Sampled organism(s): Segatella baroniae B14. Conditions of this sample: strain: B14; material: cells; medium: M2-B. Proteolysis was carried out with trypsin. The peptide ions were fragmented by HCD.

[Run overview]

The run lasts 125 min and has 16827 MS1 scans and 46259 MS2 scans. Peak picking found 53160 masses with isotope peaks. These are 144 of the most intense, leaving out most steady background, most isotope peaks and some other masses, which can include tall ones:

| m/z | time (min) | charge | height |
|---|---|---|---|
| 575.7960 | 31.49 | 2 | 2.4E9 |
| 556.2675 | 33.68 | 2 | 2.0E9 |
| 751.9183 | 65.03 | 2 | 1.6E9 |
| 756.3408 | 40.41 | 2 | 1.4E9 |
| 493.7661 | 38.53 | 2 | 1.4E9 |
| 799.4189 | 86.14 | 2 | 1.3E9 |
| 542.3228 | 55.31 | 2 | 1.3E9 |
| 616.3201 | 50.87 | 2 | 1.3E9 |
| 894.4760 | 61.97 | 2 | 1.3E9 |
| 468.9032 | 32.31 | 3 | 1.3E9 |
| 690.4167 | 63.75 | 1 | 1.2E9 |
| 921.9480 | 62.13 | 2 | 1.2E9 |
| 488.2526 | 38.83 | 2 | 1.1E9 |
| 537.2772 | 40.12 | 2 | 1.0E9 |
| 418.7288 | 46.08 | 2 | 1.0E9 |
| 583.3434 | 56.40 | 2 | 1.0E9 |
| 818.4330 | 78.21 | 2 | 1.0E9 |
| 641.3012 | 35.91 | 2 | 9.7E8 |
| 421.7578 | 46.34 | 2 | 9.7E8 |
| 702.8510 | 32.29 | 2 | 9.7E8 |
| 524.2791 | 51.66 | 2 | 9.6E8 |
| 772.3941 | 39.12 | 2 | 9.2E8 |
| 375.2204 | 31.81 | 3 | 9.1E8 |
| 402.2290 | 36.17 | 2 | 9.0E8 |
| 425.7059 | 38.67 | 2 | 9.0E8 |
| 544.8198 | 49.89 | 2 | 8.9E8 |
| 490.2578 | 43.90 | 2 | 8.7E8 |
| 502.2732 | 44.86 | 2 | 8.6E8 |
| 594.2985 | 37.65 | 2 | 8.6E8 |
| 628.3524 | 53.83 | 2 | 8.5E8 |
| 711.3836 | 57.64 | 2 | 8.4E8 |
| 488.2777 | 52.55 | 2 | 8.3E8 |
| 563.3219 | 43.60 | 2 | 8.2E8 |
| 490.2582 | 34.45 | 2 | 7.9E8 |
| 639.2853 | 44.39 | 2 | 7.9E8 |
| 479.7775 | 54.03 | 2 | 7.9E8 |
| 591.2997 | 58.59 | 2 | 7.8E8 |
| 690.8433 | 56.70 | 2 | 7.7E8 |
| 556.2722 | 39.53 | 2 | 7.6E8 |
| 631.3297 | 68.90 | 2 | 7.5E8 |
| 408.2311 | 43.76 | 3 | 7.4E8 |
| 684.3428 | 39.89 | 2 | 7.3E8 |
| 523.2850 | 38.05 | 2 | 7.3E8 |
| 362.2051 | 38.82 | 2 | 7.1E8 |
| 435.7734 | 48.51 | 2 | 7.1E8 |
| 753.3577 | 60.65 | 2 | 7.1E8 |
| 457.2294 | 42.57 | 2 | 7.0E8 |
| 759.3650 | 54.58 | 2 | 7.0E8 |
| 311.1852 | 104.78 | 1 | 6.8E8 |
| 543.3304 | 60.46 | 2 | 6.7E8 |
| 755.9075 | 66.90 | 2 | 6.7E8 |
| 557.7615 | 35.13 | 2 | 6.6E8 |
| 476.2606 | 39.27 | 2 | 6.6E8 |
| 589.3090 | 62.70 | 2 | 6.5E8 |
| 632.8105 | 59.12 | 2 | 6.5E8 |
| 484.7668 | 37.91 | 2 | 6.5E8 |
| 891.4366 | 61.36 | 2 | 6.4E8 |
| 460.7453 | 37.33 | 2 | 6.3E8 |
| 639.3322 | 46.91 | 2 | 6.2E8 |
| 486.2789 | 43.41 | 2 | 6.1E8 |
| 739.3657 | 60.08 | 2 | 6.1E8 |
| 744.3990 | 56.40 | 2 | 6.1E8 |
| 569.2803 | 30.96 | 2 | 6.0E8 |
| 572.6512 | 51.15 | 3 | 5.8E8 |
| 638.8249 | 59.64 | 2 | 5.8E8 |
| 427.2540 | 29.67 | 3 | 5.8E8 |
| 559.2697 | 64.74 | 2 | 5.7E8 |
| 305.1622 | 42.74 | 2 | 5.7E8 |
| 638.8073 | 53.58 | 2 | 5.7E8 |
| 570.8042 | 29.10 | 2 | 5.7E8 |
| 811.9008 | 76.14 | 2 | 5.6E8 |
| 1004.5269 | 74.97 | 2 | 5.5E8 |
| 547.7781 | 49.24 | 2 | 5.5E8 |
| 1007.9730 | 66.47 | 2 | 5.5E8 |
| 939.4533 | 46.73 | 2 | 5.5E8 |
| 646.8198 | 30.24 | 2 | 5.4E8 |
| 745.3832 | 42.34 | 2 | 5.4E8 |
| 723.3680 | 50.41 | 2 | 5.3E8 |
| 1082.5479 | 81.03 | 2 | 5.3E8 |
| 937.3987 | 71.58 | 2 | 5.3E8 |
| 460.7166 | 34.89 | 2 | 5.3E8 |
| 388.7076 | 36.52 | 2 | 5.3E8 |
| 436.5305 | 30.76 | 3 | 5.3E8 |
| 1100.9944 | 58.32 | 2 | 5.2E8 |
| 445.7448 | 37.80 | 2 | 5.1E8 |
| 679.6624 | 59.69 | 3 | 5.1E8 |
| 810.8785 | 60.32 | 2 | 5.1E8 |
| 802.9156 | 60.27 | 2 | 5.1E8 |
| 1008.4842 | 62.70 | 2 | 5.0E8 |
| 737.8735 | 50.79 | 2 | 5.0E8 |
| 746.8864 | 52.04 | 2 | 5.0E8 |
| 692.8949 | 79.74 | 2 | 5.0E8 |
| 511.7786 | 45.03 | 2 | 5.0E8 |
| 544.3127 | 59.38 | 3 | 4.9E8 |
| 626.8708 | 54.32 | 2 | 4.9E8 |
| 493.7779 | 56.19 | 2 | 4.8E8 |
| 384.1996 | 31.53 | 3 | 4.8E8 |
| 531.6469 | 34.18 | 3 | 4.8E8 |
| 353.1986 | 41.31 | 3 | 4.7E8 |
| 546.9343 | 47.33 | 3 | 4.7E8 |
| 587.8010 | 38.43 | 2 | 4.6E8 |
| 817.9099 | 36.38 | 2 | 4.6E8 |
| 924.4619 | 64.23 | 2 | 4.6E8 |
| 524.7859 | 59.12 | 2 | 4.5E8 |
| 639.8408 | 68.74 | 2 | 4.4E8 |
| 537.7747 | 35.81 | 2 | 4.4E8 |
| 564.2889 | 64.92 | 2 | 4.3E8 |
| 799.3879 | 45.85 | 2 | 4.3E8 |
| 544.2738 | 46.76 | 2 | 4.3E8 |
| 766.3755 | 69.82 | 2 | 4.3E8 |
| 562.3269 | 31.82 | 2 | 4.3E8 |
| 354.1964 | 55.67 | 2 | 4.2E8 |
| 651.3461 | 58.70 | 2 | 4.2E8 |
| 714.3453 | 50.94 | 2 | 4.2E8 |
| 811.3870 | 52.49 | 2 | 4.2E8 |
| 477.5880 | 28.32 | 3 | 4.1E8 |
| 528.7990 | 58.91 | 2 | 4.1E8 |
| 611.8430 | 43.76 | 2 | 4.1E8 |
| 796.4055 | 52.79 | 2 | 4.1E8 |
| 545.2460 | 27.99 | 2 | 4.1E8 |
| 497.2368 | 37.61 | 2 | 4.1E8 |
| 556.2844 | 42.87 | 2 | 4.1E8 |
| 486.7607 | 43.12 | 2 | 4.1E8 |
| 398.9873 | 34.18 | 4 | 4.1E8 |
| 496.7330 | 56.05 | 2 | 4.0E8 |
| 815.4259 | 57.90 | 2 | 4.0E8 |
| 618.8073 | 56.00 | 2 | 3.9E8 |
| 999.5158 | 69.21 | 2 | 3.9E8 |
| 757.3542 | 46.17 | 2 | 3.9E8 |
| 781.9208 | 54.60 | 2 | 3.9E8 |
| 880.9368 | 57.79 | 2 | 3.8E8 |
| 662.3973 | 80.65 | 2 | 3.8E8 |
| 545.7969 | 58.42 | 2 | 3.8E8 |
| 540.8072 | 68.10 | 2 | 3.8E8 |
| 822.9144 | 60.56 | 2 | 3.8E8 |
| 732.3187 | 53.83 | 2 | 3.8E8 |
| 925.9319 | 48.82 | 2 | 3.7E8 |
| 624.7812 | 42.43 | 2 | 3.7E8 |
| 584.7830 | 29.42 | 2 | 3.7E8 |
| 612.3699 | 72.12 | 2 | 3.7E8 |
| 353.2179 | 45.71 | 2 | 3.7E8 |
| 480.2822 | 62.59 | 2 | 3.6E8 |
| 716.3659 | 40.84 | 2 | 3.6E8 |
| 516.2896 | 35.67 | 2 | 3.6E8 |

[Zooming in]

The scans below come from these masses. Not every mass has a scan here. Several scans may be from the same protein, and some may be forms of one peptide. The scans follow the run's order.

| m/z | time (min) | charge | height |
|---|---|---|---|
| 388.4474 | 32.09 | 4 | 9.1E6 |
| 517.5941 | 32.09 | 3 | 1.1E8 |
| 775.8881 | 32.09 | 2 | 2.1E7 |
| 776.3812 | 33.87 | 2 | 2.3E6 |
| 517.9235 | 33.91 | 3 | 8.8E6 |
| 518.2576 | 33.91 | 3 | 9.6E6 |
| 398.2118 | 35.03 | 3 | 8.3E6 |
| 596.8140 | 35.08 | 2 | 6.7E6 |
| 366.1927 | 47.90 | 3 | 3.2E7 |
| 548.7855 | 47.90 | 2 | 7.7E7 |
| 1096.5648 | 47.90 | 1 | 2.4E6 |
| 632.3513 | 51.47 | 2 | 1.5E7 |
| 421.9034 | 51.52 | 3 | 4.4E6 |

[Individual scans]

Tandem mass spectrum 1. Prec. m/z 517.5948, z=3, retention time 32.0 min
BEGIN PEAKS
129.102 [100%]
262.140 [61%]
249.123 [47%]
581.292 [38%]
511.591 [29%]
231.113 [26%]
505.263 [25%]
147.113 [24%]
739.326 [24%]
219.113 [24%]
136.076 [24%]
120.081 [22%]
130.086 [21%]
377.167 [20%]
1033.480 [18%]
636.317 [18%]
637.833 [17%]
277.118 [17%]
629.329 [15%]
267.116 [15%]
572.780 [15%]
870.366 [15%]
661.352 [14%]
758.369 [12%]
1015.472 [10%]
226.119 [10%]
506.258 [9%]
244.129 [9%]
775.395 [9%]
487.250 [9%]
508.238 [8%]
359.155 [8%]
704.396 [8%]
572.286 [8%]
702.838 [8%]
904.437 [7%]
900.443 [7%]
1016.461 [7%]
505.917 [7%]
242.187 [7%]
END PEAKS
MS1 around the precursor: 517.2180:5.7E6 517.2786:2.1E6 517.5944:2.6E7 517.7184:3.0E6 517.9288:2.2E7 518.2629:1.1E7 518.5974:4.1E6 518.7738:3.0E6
Suggested sequence: EFIKEENGVKDDK, 99%
Annotation: [(129.10, "y1-H2O"), (262.14, "y2"), (249.12, "a2"), (581.29, "y10^2"), (511.59, "parent-H2O^3"), (505.26, "y4"), (147.11, "y1"), (120.08, "F immonium"), (130.09, "y1-NH3"), (377.17, "y3"), (1033.48, "y9"), (636.32, "b11-H2O^2"), (637.83, "y11^2"), (277.12, "b2"), (629.33, "b5-H2O"), (572.78, "y10-NH3^2"), (661.35, "y6"), (758.37, "b6-H2O"), (1015.47, "y9-H2O"), (244.13, "y2-H2O"), (775.40, "y7"), (487.25, "y4-H2O"), (508.24, "y9-H2O^2"), (359.16, "y3-H2O"), (572.29, "y10-H2O^2"), (702.84, "b12^2"), (904.44, "y8"), (1016.46, "y9-NH3"), (242.19, "IK internal")]

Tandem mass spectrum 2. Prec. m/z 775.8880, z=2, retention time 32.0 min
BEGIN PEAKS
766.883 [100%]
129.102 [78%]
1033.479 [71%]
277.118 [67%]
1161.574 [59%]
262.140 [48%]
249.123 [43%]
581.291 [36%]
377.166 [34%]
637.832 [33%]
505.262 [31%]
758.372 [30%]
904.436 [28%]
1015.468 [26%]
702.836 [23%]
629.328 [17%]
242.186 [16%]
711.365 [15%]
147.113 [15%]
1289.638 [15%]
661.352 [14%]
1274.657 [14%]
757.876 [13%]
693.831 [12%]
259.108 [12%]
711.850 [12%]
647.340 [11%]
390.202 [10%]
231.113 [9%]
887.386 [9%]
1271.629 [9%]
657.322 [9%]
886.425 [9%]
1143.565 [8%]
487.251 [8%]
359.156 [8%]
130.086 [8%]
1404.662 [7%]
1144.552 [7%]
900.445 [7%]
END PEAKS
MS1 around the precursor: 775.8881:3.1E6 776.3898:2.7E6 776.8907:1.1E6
Same neutral mass as scan 1, at another charge and at about the same time. Shared peaks include that scan's y2, y3, y4, y6, y8, y9, y10^2 and y11^2.
Suggested sequence: EFIKEENGVKDDK, 99%
Annotation: [(766.88, "parent-H2O^2"), (129.10, "y1-H2O"), (1033.48, "y9"), (277.12, "b2"), (1161.57, "y10"), (262.14, "y2"), (249.12, "a2"), (581.29, "y10^2"), (377.17, "y3"), (637.83, "y11^2"), (505.26, "y4"), (758.37, "b6-H2O"), (904.44, "y8"), (1015.47, "y9-H2O"), (702.84, "b12^2"), (629.33, "b5-H2O"), (242.19, "IK internal"), (711.37, "y12^2"), (147.11, "y1"), (1289.64, "b11"), (661.35, "y6"), (1274.66, "y11"), (693.83, "b12-H2O^2"), (259.11, "b2-H2O"), (647.34, "b5"), (390.20, "b3"), (1271.63, "b11-H2O"), (886.43, "y8-H2O"), (1143.57, "y10-H2O"), (487.25, "y4-H2O"), (359.16, "y3-H2O"), (130.09, "y1-NH3"), (1404.66, "b12"), (1144.55, "y10-NH3")]

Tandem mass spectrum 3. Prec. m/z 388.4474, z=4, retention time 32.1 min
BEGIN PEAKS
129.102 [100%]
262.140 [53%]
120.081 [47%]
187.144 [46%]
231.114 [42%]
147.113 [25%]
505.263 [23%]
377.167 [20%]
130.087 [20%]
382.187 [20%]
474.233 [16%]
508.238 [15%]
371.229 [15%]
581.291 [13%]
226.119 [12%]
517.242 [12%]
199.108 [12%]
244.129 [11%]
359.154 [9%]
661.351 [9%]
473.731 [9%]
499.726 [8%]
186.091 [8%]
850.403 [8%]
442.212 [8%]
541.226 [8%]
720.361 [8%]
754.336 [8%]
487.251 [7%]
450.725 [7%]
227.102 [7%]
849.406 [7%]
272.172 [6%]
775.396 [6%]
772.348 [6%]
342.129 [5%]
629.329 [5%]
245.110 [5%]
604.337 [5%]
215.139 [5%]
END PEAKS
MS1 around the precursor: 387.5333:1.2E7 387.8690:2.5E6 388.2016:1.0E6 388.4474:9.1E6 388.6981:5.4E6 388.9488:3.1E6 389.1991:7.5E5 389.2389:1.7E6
Same neutral mass as scan 2, at another charge and at about the same time. Recurring here: scan 2's y1, y2, y3, y4, y6 and y10^2.
Suggested sequence: EFIKEENGVKDDK, 99%
Annotation: [(129.10, "y1-H2O"), (262.14, "y2"), (120.08, "F immonium"), (147.11, "y1"), (505.26, "y4"), (377.17, "y3"), (130.09, "y1-NH3"), (508.24, "y9-H2O^2"), (371.23, "IKE internal"), (581.29, "y10^2"), (517.24, "y9^2"), (244.13, "y2-H2O"), (359.15, "y3-H2O"), (661.35, "y6"), (487.25, "y4-H2O"), (775.40, "y7"), (629.33, "b5-H2O"), (245.11, "y2-NH3")]

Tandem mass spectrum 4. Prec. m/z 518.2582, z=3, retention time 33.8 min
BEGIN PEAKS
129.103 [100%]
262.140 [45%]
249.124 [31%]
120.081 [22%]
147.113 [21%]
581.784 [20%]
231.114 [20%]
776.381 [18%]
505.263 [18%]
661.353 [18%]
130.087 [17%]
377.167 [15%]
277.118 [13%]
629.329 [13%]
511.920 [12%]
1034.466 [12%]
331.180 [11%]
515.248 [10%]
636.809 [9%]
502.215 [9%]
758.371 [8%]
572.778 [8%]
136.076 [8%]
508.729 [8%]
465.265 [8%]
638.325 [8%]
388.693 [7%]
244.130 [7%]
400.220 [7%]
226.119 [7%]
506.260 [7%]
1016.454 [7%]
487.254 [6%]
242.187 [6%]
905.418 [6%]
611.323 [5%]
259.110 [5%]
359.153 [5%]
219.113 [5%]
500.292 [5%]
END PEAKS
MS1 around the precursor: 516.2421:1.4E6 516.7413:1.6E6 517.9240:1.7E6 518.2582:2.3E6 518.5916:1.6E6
Suggested sequence: EFIKEEN(deam)GVKDDK selected as M+1, 90%
Annotation: [(129.10, "y1-H2O"), (262.14, "y2"), (249.12, "a2"), (120.08, "F immonium"), (147.11, "y1"), (581.78, "y10^2"), (776.38, "b6"), (505.26, "y4"), (661.35, "y6"), (130.09, "y1-NH3"), (377.17, "y3"), (277.12, "b2"), (629.33, "b5-H2O"), (511.92, "parent-H2O^3"), (1034.47, "y9"), (331.18, "y6^2"), (515.25, "b9-H2O^2"), (636.81, "b11-H2O^2"), (502.22, "KEEN(deam) internal"), (758.37, "b6-H2O"), (572.78, "y10-H2O^2"), (508.73, "y9-H2O^2"), (638.33, "y11^2"), (388.69, "b6^2"), (244.13, "y2-H2O"), (400.22, "N(deam)GVK internal"), (1016.45, "y9-H2O"), (487.25, "y4-H2O"), (242.19, "IK internal"), (905.42, "y8"), (259.11, "b2-H2O"), (359.15, "y3-H2O"), (500.29, "b4-H2O")]

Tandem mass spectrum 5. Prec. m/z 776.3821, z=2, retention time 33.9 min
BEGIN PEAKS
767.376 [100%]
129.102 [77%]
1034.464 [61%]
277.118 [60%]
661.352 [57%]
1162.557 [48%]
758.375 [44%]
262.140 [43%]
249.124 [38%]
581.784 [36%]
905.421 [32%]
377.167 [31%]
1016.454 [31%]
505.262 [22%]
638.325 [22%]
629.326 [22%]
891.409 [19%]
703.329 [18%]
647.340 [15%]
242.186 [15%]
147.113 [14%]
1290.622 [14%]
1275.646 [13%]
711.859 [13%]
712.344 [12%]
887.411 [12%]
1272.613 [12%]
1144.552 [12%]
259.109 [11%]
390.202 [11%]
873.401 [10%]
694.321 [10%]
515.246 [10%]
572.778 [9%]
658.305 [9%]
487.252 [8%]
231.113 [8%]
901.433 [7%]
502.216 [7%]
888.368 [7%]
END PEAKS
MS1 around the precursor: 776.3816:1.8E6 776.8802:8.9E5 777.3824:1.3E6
Compared with scan 1, this peptide measures about 0.99 Da heavier. The peaks in common include that scan's b2, y1, y2, y3, y4 and y6. Moved by the same mass, divided by the ion's charge: that scan's b12^2 to 703.33, y8 to 905.42, y9 to 1034.46, y10^2 to 581.78, y11^2 to 638.33.
Suggested sequence: EFIKEEN(deam)GVKDDK, 99%
Annotation: [(767.38, "parent-H2O^2"), (129.10, "y1-H2O"), (1034.46, "y9"), (277.12, "b2"), (661.35, "y6"), (1162.56, "y10"), (758.38, "b6-H2O"), (262.14, "y2"), (249.12, "a2"), (581.78, "y10^2"), (905.42, "y8"), (377.17, "y3"), (1016.45, "y9-H2O"), (505.26, "y4"), (638.33, "y11^2"), (629.33, "b5-H2O"), (891.41, "b7"), (703.33, "b12^2"), (647.34, "b5"), (242.19, "IK internal"), (147.11, "y1"), (1290.62, "b11"), (1275.65, "y11"), (711.86, "y12^2"), (887.41, "y8-H2O"), (1272.61, "b11-H2O"), (1144.55, "y10-H2O"), (259.11, "b2-H2O"), (390.20, "b3"), (873.40, "b7-H2O"), (694.32, "b12-H2O^2"), (515.25, "b9-H2O^2"), (572.78, "y10-H2O^2"), (487.25, "y4-H2O"), (502.22, "KEEN(deam) internal")]

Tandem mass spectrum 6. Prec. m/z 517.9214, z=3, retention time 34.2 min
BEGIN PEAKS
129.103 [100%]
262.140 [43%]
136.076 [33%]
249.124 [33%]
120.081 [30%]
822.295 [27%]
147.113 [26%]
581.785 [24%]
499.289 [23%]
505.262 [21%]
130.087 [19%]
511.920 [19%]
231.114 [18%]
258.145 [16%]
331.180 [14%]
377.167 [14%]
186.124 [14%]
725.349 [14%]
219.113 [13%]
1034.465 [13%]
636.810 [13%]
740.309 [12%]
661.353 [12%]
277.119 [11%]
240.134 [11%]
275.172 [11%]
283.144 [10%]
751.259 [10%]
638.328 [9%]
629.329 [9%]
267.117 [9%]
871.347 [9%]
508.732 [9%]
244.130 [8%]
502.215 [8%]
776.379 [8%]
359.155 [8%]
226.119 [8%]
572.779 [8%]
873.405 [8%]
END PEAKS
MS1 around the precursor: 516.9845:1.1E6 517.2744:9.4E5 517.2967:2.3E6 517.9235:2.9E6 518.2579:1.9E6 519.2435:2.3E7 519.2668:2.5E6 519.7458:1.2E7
The same neutral mass as scan 5, in a different charge state and at about the same time. Recurring here: scan 5's y1, y2, y3, y4, y6, y9, y10^2 and y11^2.
Suggested sequence: EFIKEEN(deam)GVKDDK, 99%
Annotation: [(129.10, "y1-H2O"), (262.14, "y2"), (249.12, "a2"), (120.08, "F immonium"), (147.11, "y1"), (581.79, "y10^2"), (505.26, "y4"), (130.09, "y1-NH3"), (511.92, "parent-H2O^3"), (258.15, "KE internal"), (331.18, "y6^2"), (377.17, "y3"), (1034.47, "y9"), (636.81, "b11-H2O^2"), (661.35, "y6"), (277.12, "b2"), (240.13, "KE-H2O internal"), (638.33, "y11^2"), (629.33, "b5-H2O"), (508.73, "y9-H2O^2"), (244.13, "y2-H2O"), (502.22, "KEEN(deam) internal"), (776.38, "b6"), (359.16, "y3-H2O"), (572.78, "y10-H2O^2"), (873.41, "b7-H2O")]

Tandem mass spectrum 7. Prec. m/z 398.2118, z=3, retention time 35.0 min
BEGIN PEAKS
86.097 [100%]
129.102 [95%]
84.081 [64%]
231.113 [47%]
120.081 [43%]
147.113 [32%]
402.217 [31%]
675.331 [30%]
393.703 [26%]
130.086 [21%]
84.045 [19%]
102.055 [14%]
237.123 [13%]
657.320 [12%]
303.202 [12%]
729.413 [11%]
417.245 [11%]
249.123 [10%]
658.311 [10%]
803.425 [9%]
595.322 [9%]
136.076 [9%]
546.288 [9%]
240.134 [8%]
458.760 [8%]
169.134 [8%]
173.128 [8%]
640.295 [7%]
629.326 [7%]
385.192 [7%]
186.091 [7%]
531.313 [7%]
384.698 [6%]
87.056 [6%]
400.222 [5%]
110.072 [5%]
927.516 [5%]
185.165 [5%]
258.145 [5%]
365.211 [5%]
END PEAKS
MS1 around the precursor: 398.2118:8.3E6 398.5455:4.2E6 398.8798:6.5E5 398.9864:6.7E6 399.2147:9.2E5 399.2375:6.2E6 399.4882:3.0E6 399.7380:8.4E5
Relative to scan 3, the neutral mass is about 358.15 Da lighter. Shared peaks include that scan's y1. Shifted by that mass, divided by the ion's charge: that scan's y6 to 303.20 (y3 here), y7 to 417.25 (y4 here), y10^2 to 402.22 (y7^2 here).
Suggested sequence: EFIKEENGVK, 99%
Annotation: [(86.10, "L/I immonium"), (129.10, "y1-H2O"), (84.08, "K-NH3 immonium"), (120.08, "F immonium"), (147.11, "y1"), (402.22, "y7^2"), (675.33, "y6"), (393.70, "y7-NH3^2"), (130.09, "y1-NH3"), (84.05, "E-H2O immonium"), (102.06, "a1"), (657.32, "y6-H2O"), (303.20, "y3"), (417.25, "y4"), (249.12, "a2"), (658.31, "y6-NH3"), (803.43, "y7"), (546.29, "y5"), (240.13, "KE-H2O internal"), (458.76, "y8^2"), (629.33, "b5-H2O"), (87.06, "N immonium"), (400.22, "y4-NH3"), (258.15, "KE internal")]

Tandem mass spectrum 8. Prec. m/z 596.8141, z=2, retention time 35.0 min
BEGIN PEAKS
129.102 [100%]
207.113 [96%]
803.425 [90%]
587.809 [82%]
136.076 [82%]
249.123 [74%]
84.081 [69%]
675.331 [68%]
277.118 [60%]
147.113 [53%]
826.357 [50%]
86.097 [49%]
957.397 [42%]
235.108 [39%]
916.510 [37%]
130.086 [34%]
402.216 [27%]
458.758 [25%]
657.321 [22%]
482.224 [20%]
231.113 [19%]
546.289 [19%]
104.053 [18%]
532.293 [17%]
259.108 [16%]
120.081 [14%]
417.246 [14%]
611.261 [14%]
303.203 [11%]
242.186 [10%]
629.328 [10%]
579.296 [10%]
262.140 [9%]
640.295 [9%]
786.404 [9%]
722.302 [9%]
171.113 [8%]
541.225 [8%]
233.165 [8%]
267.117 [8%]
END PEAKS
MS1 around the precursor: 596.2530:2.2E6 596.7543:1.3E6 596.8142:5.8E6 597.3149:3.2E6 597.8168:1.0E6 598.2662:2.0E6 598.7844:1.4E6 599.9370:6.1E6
Same neutral mass as scan 7, in a different charge state and at about the same time. Recurring here: that scan's y1, y3, y4, y5, y6, y7, y7^2 and y8^2.
Suggested sequence: EFIKEENGVK, 99%
Annotation: [(129.10, "y1-H2O"), (803.43, "y7"), (587.81, "parent-H2O^2"), (249.12, "a2"), (84.08, "K-NH3 immonium"), (675.33, "y6"), (277.12, "b2"), (147.11, "y1"), (86.10, "L/I immonium"), (916.51, "y8"), (130.09, "y1-NH3"), (402.22, "y7^2"), (458.76, "y8^2"), (657.32, "y6-H2O"), (546.29, "y5"), (532.29, "y9^2"), (259.11, "b2-H2O"), (120.08, "F immonium"), (417.25, "y4"), (303.20, "y3"), (242.19, "IK internal"), (629.33, "b5-H2O"), (786.40, "y7-NH3")]

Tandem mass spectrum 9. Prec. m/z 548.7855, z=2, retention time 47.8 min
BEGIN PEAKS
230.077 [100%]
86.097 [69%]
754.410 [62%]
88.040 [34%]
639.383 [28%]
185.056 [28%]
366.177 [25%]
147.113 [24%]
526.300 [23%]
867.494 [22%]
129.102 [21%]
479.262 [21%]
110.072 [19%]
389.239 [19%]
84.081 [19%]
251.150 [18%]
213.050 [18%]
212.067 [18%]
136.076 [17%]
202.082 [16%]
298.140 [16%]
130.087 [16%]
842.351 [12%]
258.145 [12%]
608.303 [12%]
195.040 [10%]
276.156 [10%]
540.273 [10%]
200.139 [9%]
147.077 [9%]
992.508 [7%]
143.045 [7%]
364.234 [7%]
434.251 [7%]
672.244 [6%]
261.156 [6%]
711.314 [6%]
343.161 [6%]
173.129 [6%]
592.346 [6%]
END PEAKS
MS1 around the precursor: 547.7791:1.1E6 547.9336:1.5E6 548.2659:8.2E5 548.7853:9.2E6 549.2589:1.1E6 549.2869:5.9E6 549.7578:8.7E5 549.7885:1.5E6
Suggested sequence: DNIDLHLEK, 99%
Annotation: [(230.08, "b2"), (86.10, "L/I immonium"), (754.41, "y6"), (88.04, "a1"), (639.38, "y5"), (366.18, "DLH internal"), (147.11, "y1"), (526.30, "y4"), (867.49, "y7"), (129.10, "y1-H2O"), (479.26, "IDLH internal"), (110.07, "H immonium"), (389.24, "y3"), (84.08, "K-NH3 immonium"), (251.15, "LH internal"), (213.05, "b2-NH3"), (212.07, "b2-H2O"), (202.08, "a2"), (130.09, "y1-NH3"), (258.15, "y2-H2O"), (276.16, "y2"), (540.27, "parent-NH3^2"), (364.23, "LHL internal"), (434.25, "y7^2"), (343.16, "b3")]

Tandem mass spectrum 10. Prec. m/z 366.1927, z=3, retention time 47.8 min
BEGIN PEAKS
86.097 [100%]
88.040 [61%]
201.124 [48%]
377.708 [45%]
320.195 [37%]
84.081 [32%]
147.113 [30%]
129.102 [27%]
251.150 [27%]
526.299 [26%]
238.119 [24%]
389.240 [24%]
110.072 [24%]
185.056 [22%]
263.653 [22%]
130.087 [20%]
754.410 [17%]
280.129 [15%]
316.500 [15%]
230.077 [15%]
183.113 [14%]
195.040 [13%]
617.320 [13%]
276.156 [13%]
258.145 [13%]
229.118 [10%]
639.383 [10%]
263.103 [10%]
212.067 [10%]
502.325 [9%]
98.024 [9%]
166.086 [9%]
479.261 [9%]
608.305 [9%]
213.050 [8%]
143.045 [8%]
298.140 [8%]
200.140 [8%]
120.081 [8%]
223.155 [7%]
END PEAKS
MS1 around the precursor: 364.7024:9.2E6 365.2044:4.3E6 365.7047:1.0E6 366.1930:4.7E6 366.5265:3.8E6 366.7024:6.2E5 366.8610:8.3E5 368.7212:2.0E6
The same neutral mass as scan 9, in a different charge state and at about the same time. Recurring here: scan 9's b2, y1, y2, y3, y4, y5 and y6.
Suggested sequence: DNIDLHLEK, 99%
Annotation: [(86.10, "L/I immonium"), (88.04, "a1"), (201.12, "ID-CO internal"), (377.71, "y6^2"), (320.20, "y5^2"), (84.08, "K-NH3 immonium"), (147.11, "y1"), (129.10, "y1-H2O"), (251.15, "LH internal"), (526.30, "y4"), (389.24, "y3"), (110.07, "H immonium"), (263.65, "y4^2"), (130.09, "y1-NH3"), (754.41, "y6"), (230.08, "b2"), (276.16, "y2"), (258.15, "y2-H2O"), (229.12, "ID internal"), (639.38, "y5"), (212.07, "b2-H2O"), (479.26, "IDLH internal"), (213.05, "b2-NH3"), (223.16, "LH-CO internal")]

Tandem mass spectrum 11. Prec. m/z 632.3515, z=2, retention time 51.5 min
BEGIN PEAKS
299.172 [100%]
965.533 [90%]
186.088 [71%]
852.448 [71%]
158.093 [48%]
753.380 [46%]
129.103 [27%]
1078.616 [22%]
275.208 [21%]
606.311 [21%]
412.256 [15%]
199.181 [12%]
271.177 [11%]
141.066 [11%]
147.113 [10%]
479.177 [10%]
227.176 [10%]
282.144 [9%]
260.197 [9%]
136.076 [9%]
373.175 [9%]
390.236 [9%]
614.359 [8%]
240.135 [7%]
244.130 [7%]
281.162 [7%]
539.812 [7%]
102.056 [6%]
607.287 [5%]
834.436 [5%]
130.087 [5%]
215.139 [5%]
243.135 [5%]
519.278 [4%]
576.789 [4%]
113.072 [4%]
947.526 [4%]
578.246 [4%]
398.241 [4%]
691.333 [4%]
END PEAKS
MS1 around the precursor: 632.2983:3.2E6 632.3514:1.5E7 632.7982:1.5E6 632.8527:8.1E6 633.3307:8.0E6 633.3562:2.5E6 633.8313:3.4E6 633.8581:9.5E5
Suggested sequence: NAIIVFSEDKK, 99%
Annotation: [(299.17, "b3"), (965.53, "y8"), (186.09, "b2"), (852.45, "y7"), (158.09, "a2"), (753.38, "y6"), (129.10, "y1-H2O"), (1078.62, "y9"), (275.21, "y2"), (606.31, "y5"), (412.26, "b4"), (199.18, "II-CO internal"), (271.18, "a3"), (147.11, "y1"), (479.18, "FSED internal"), (227.18, "II internal"), (282.14, "b3-NH3"), (373.18, "EDK internal"), (390.24, "y3"), (244.13, "DK internal"), (281.16, "b3-H2O"), (539.81, "y9^2"), (102.06, "E immonium"), (834.44, "y7-H2O"), (130.09, "y1-NH3"), (519.28, "y4"), (947.53, "y8-H2O")]

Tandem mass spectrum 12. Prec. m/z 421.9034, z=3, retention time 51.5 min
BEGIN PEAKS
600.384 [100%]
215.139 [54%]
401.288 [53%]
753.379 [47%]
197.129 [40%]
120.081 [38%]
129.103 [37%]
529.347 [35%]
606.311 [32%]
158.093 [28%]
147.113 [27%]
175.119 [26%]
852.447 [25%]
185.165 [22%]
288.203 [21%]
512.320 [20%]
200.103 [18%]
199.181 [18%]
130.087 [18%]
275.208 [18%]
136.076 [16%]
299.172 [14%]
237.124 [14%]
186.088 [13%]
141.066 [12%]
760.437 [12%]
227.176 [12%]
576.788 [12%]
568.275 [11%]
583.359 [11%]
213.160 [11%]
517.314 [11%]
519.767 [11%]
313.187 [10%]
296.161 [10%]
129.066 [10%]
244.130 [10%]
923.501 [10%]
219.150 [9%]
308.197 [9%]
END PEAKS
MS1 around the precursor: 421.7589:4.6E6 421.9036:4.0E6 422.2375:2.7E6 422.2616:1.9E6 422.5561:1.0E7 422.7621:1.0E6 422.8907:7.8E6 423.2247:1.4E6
The same neutral mass as scan 11, at another charge and at about the same time. Shared peaks include scan 11's b2, b3, y1, y2, y5, y6 and y7.
Suggested sequence: NAIIVFSEDKK, 99%
Annotation: [(753.38, "y6"), (120.08, "F immonium"), (129.10, "y1-H2O"), (606.31, "y5"), (158.09, "a2"), (147.11, "y1"), (852.45, "y7"), (130.09, "y1-NH3"), (275.21, "y2"), (299.17, "b3"), (186.09, "b2")]

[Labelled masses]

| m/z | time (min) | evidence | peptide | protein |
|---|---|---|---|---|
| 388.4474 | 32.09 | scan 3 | EFIKEENGVKDDK | Exo-poly-alpha-D-galacturonosidase (D8E084) |
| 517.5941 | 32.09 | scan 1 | EFIKEENGVKDDK | Exo-poly-alpha-D-galacturonosidase (D8E084) |
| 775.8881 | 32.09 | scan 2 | EFIKEENGVKDDK | Exo-poly-alpha-D-galacturonosidase (D8E084) |
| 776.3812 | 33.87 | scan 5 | EFIKEEN(deam)GVKDDK | Exo-poly-alpha-D-galacturonosidase (D8E084) |
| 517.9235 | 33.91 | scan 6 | EFIKEEN(deam)GVKDDK | Exo-poly-alpha-D-galacturonosidase (D8E084) |
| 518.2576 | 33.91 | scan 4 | EFIKEEN(deam)GVKDDK selected as M+1 | Exo-poly-alpha-D-galacturonosidase (D8E084) |
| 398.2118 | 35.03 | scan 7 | EFIKEENGVK | Exo-poly-alpha-D-galacturonosidase (D8E084) |
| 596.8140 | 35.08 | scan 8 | EFIKEENGVK | Exo-poly-alpha-D-galacturonosidase (D8E084) |
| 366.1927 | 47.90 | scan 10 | DNIDLHLEK | Exo-poly-alpha-D-galacturonosidase (D8E084) |
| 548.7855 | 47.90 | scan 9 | DNIDLHLEK | Exo-poly-alpha-D-galacturonosidase (D8E084) |
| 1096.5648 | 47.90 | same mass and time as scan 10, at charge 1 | DNIDLHLEK | Exo-poly-alpha-D-galacturonosidase (D8E084) |
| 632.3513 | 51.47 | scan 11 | NAIIVFSEDKK | Exo-poly-alpha-D-galacturonosidase (D8E084) |
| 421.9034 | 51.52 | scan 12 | NAIIVFSEDKK | Exo-poly-alpha-D-galacturonosidase (D8E084) |

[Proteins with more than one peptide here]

- Scans 1, 2, 3, 4, 5, 6, 7, 8, 9, 10, 11 and 12: 4 peptides of Exo-poly-alpha-D-galacturonosidase (PBR_0309, D8E084, Segatella baroniae). These scans cover residues 97-129 of its 466 residues.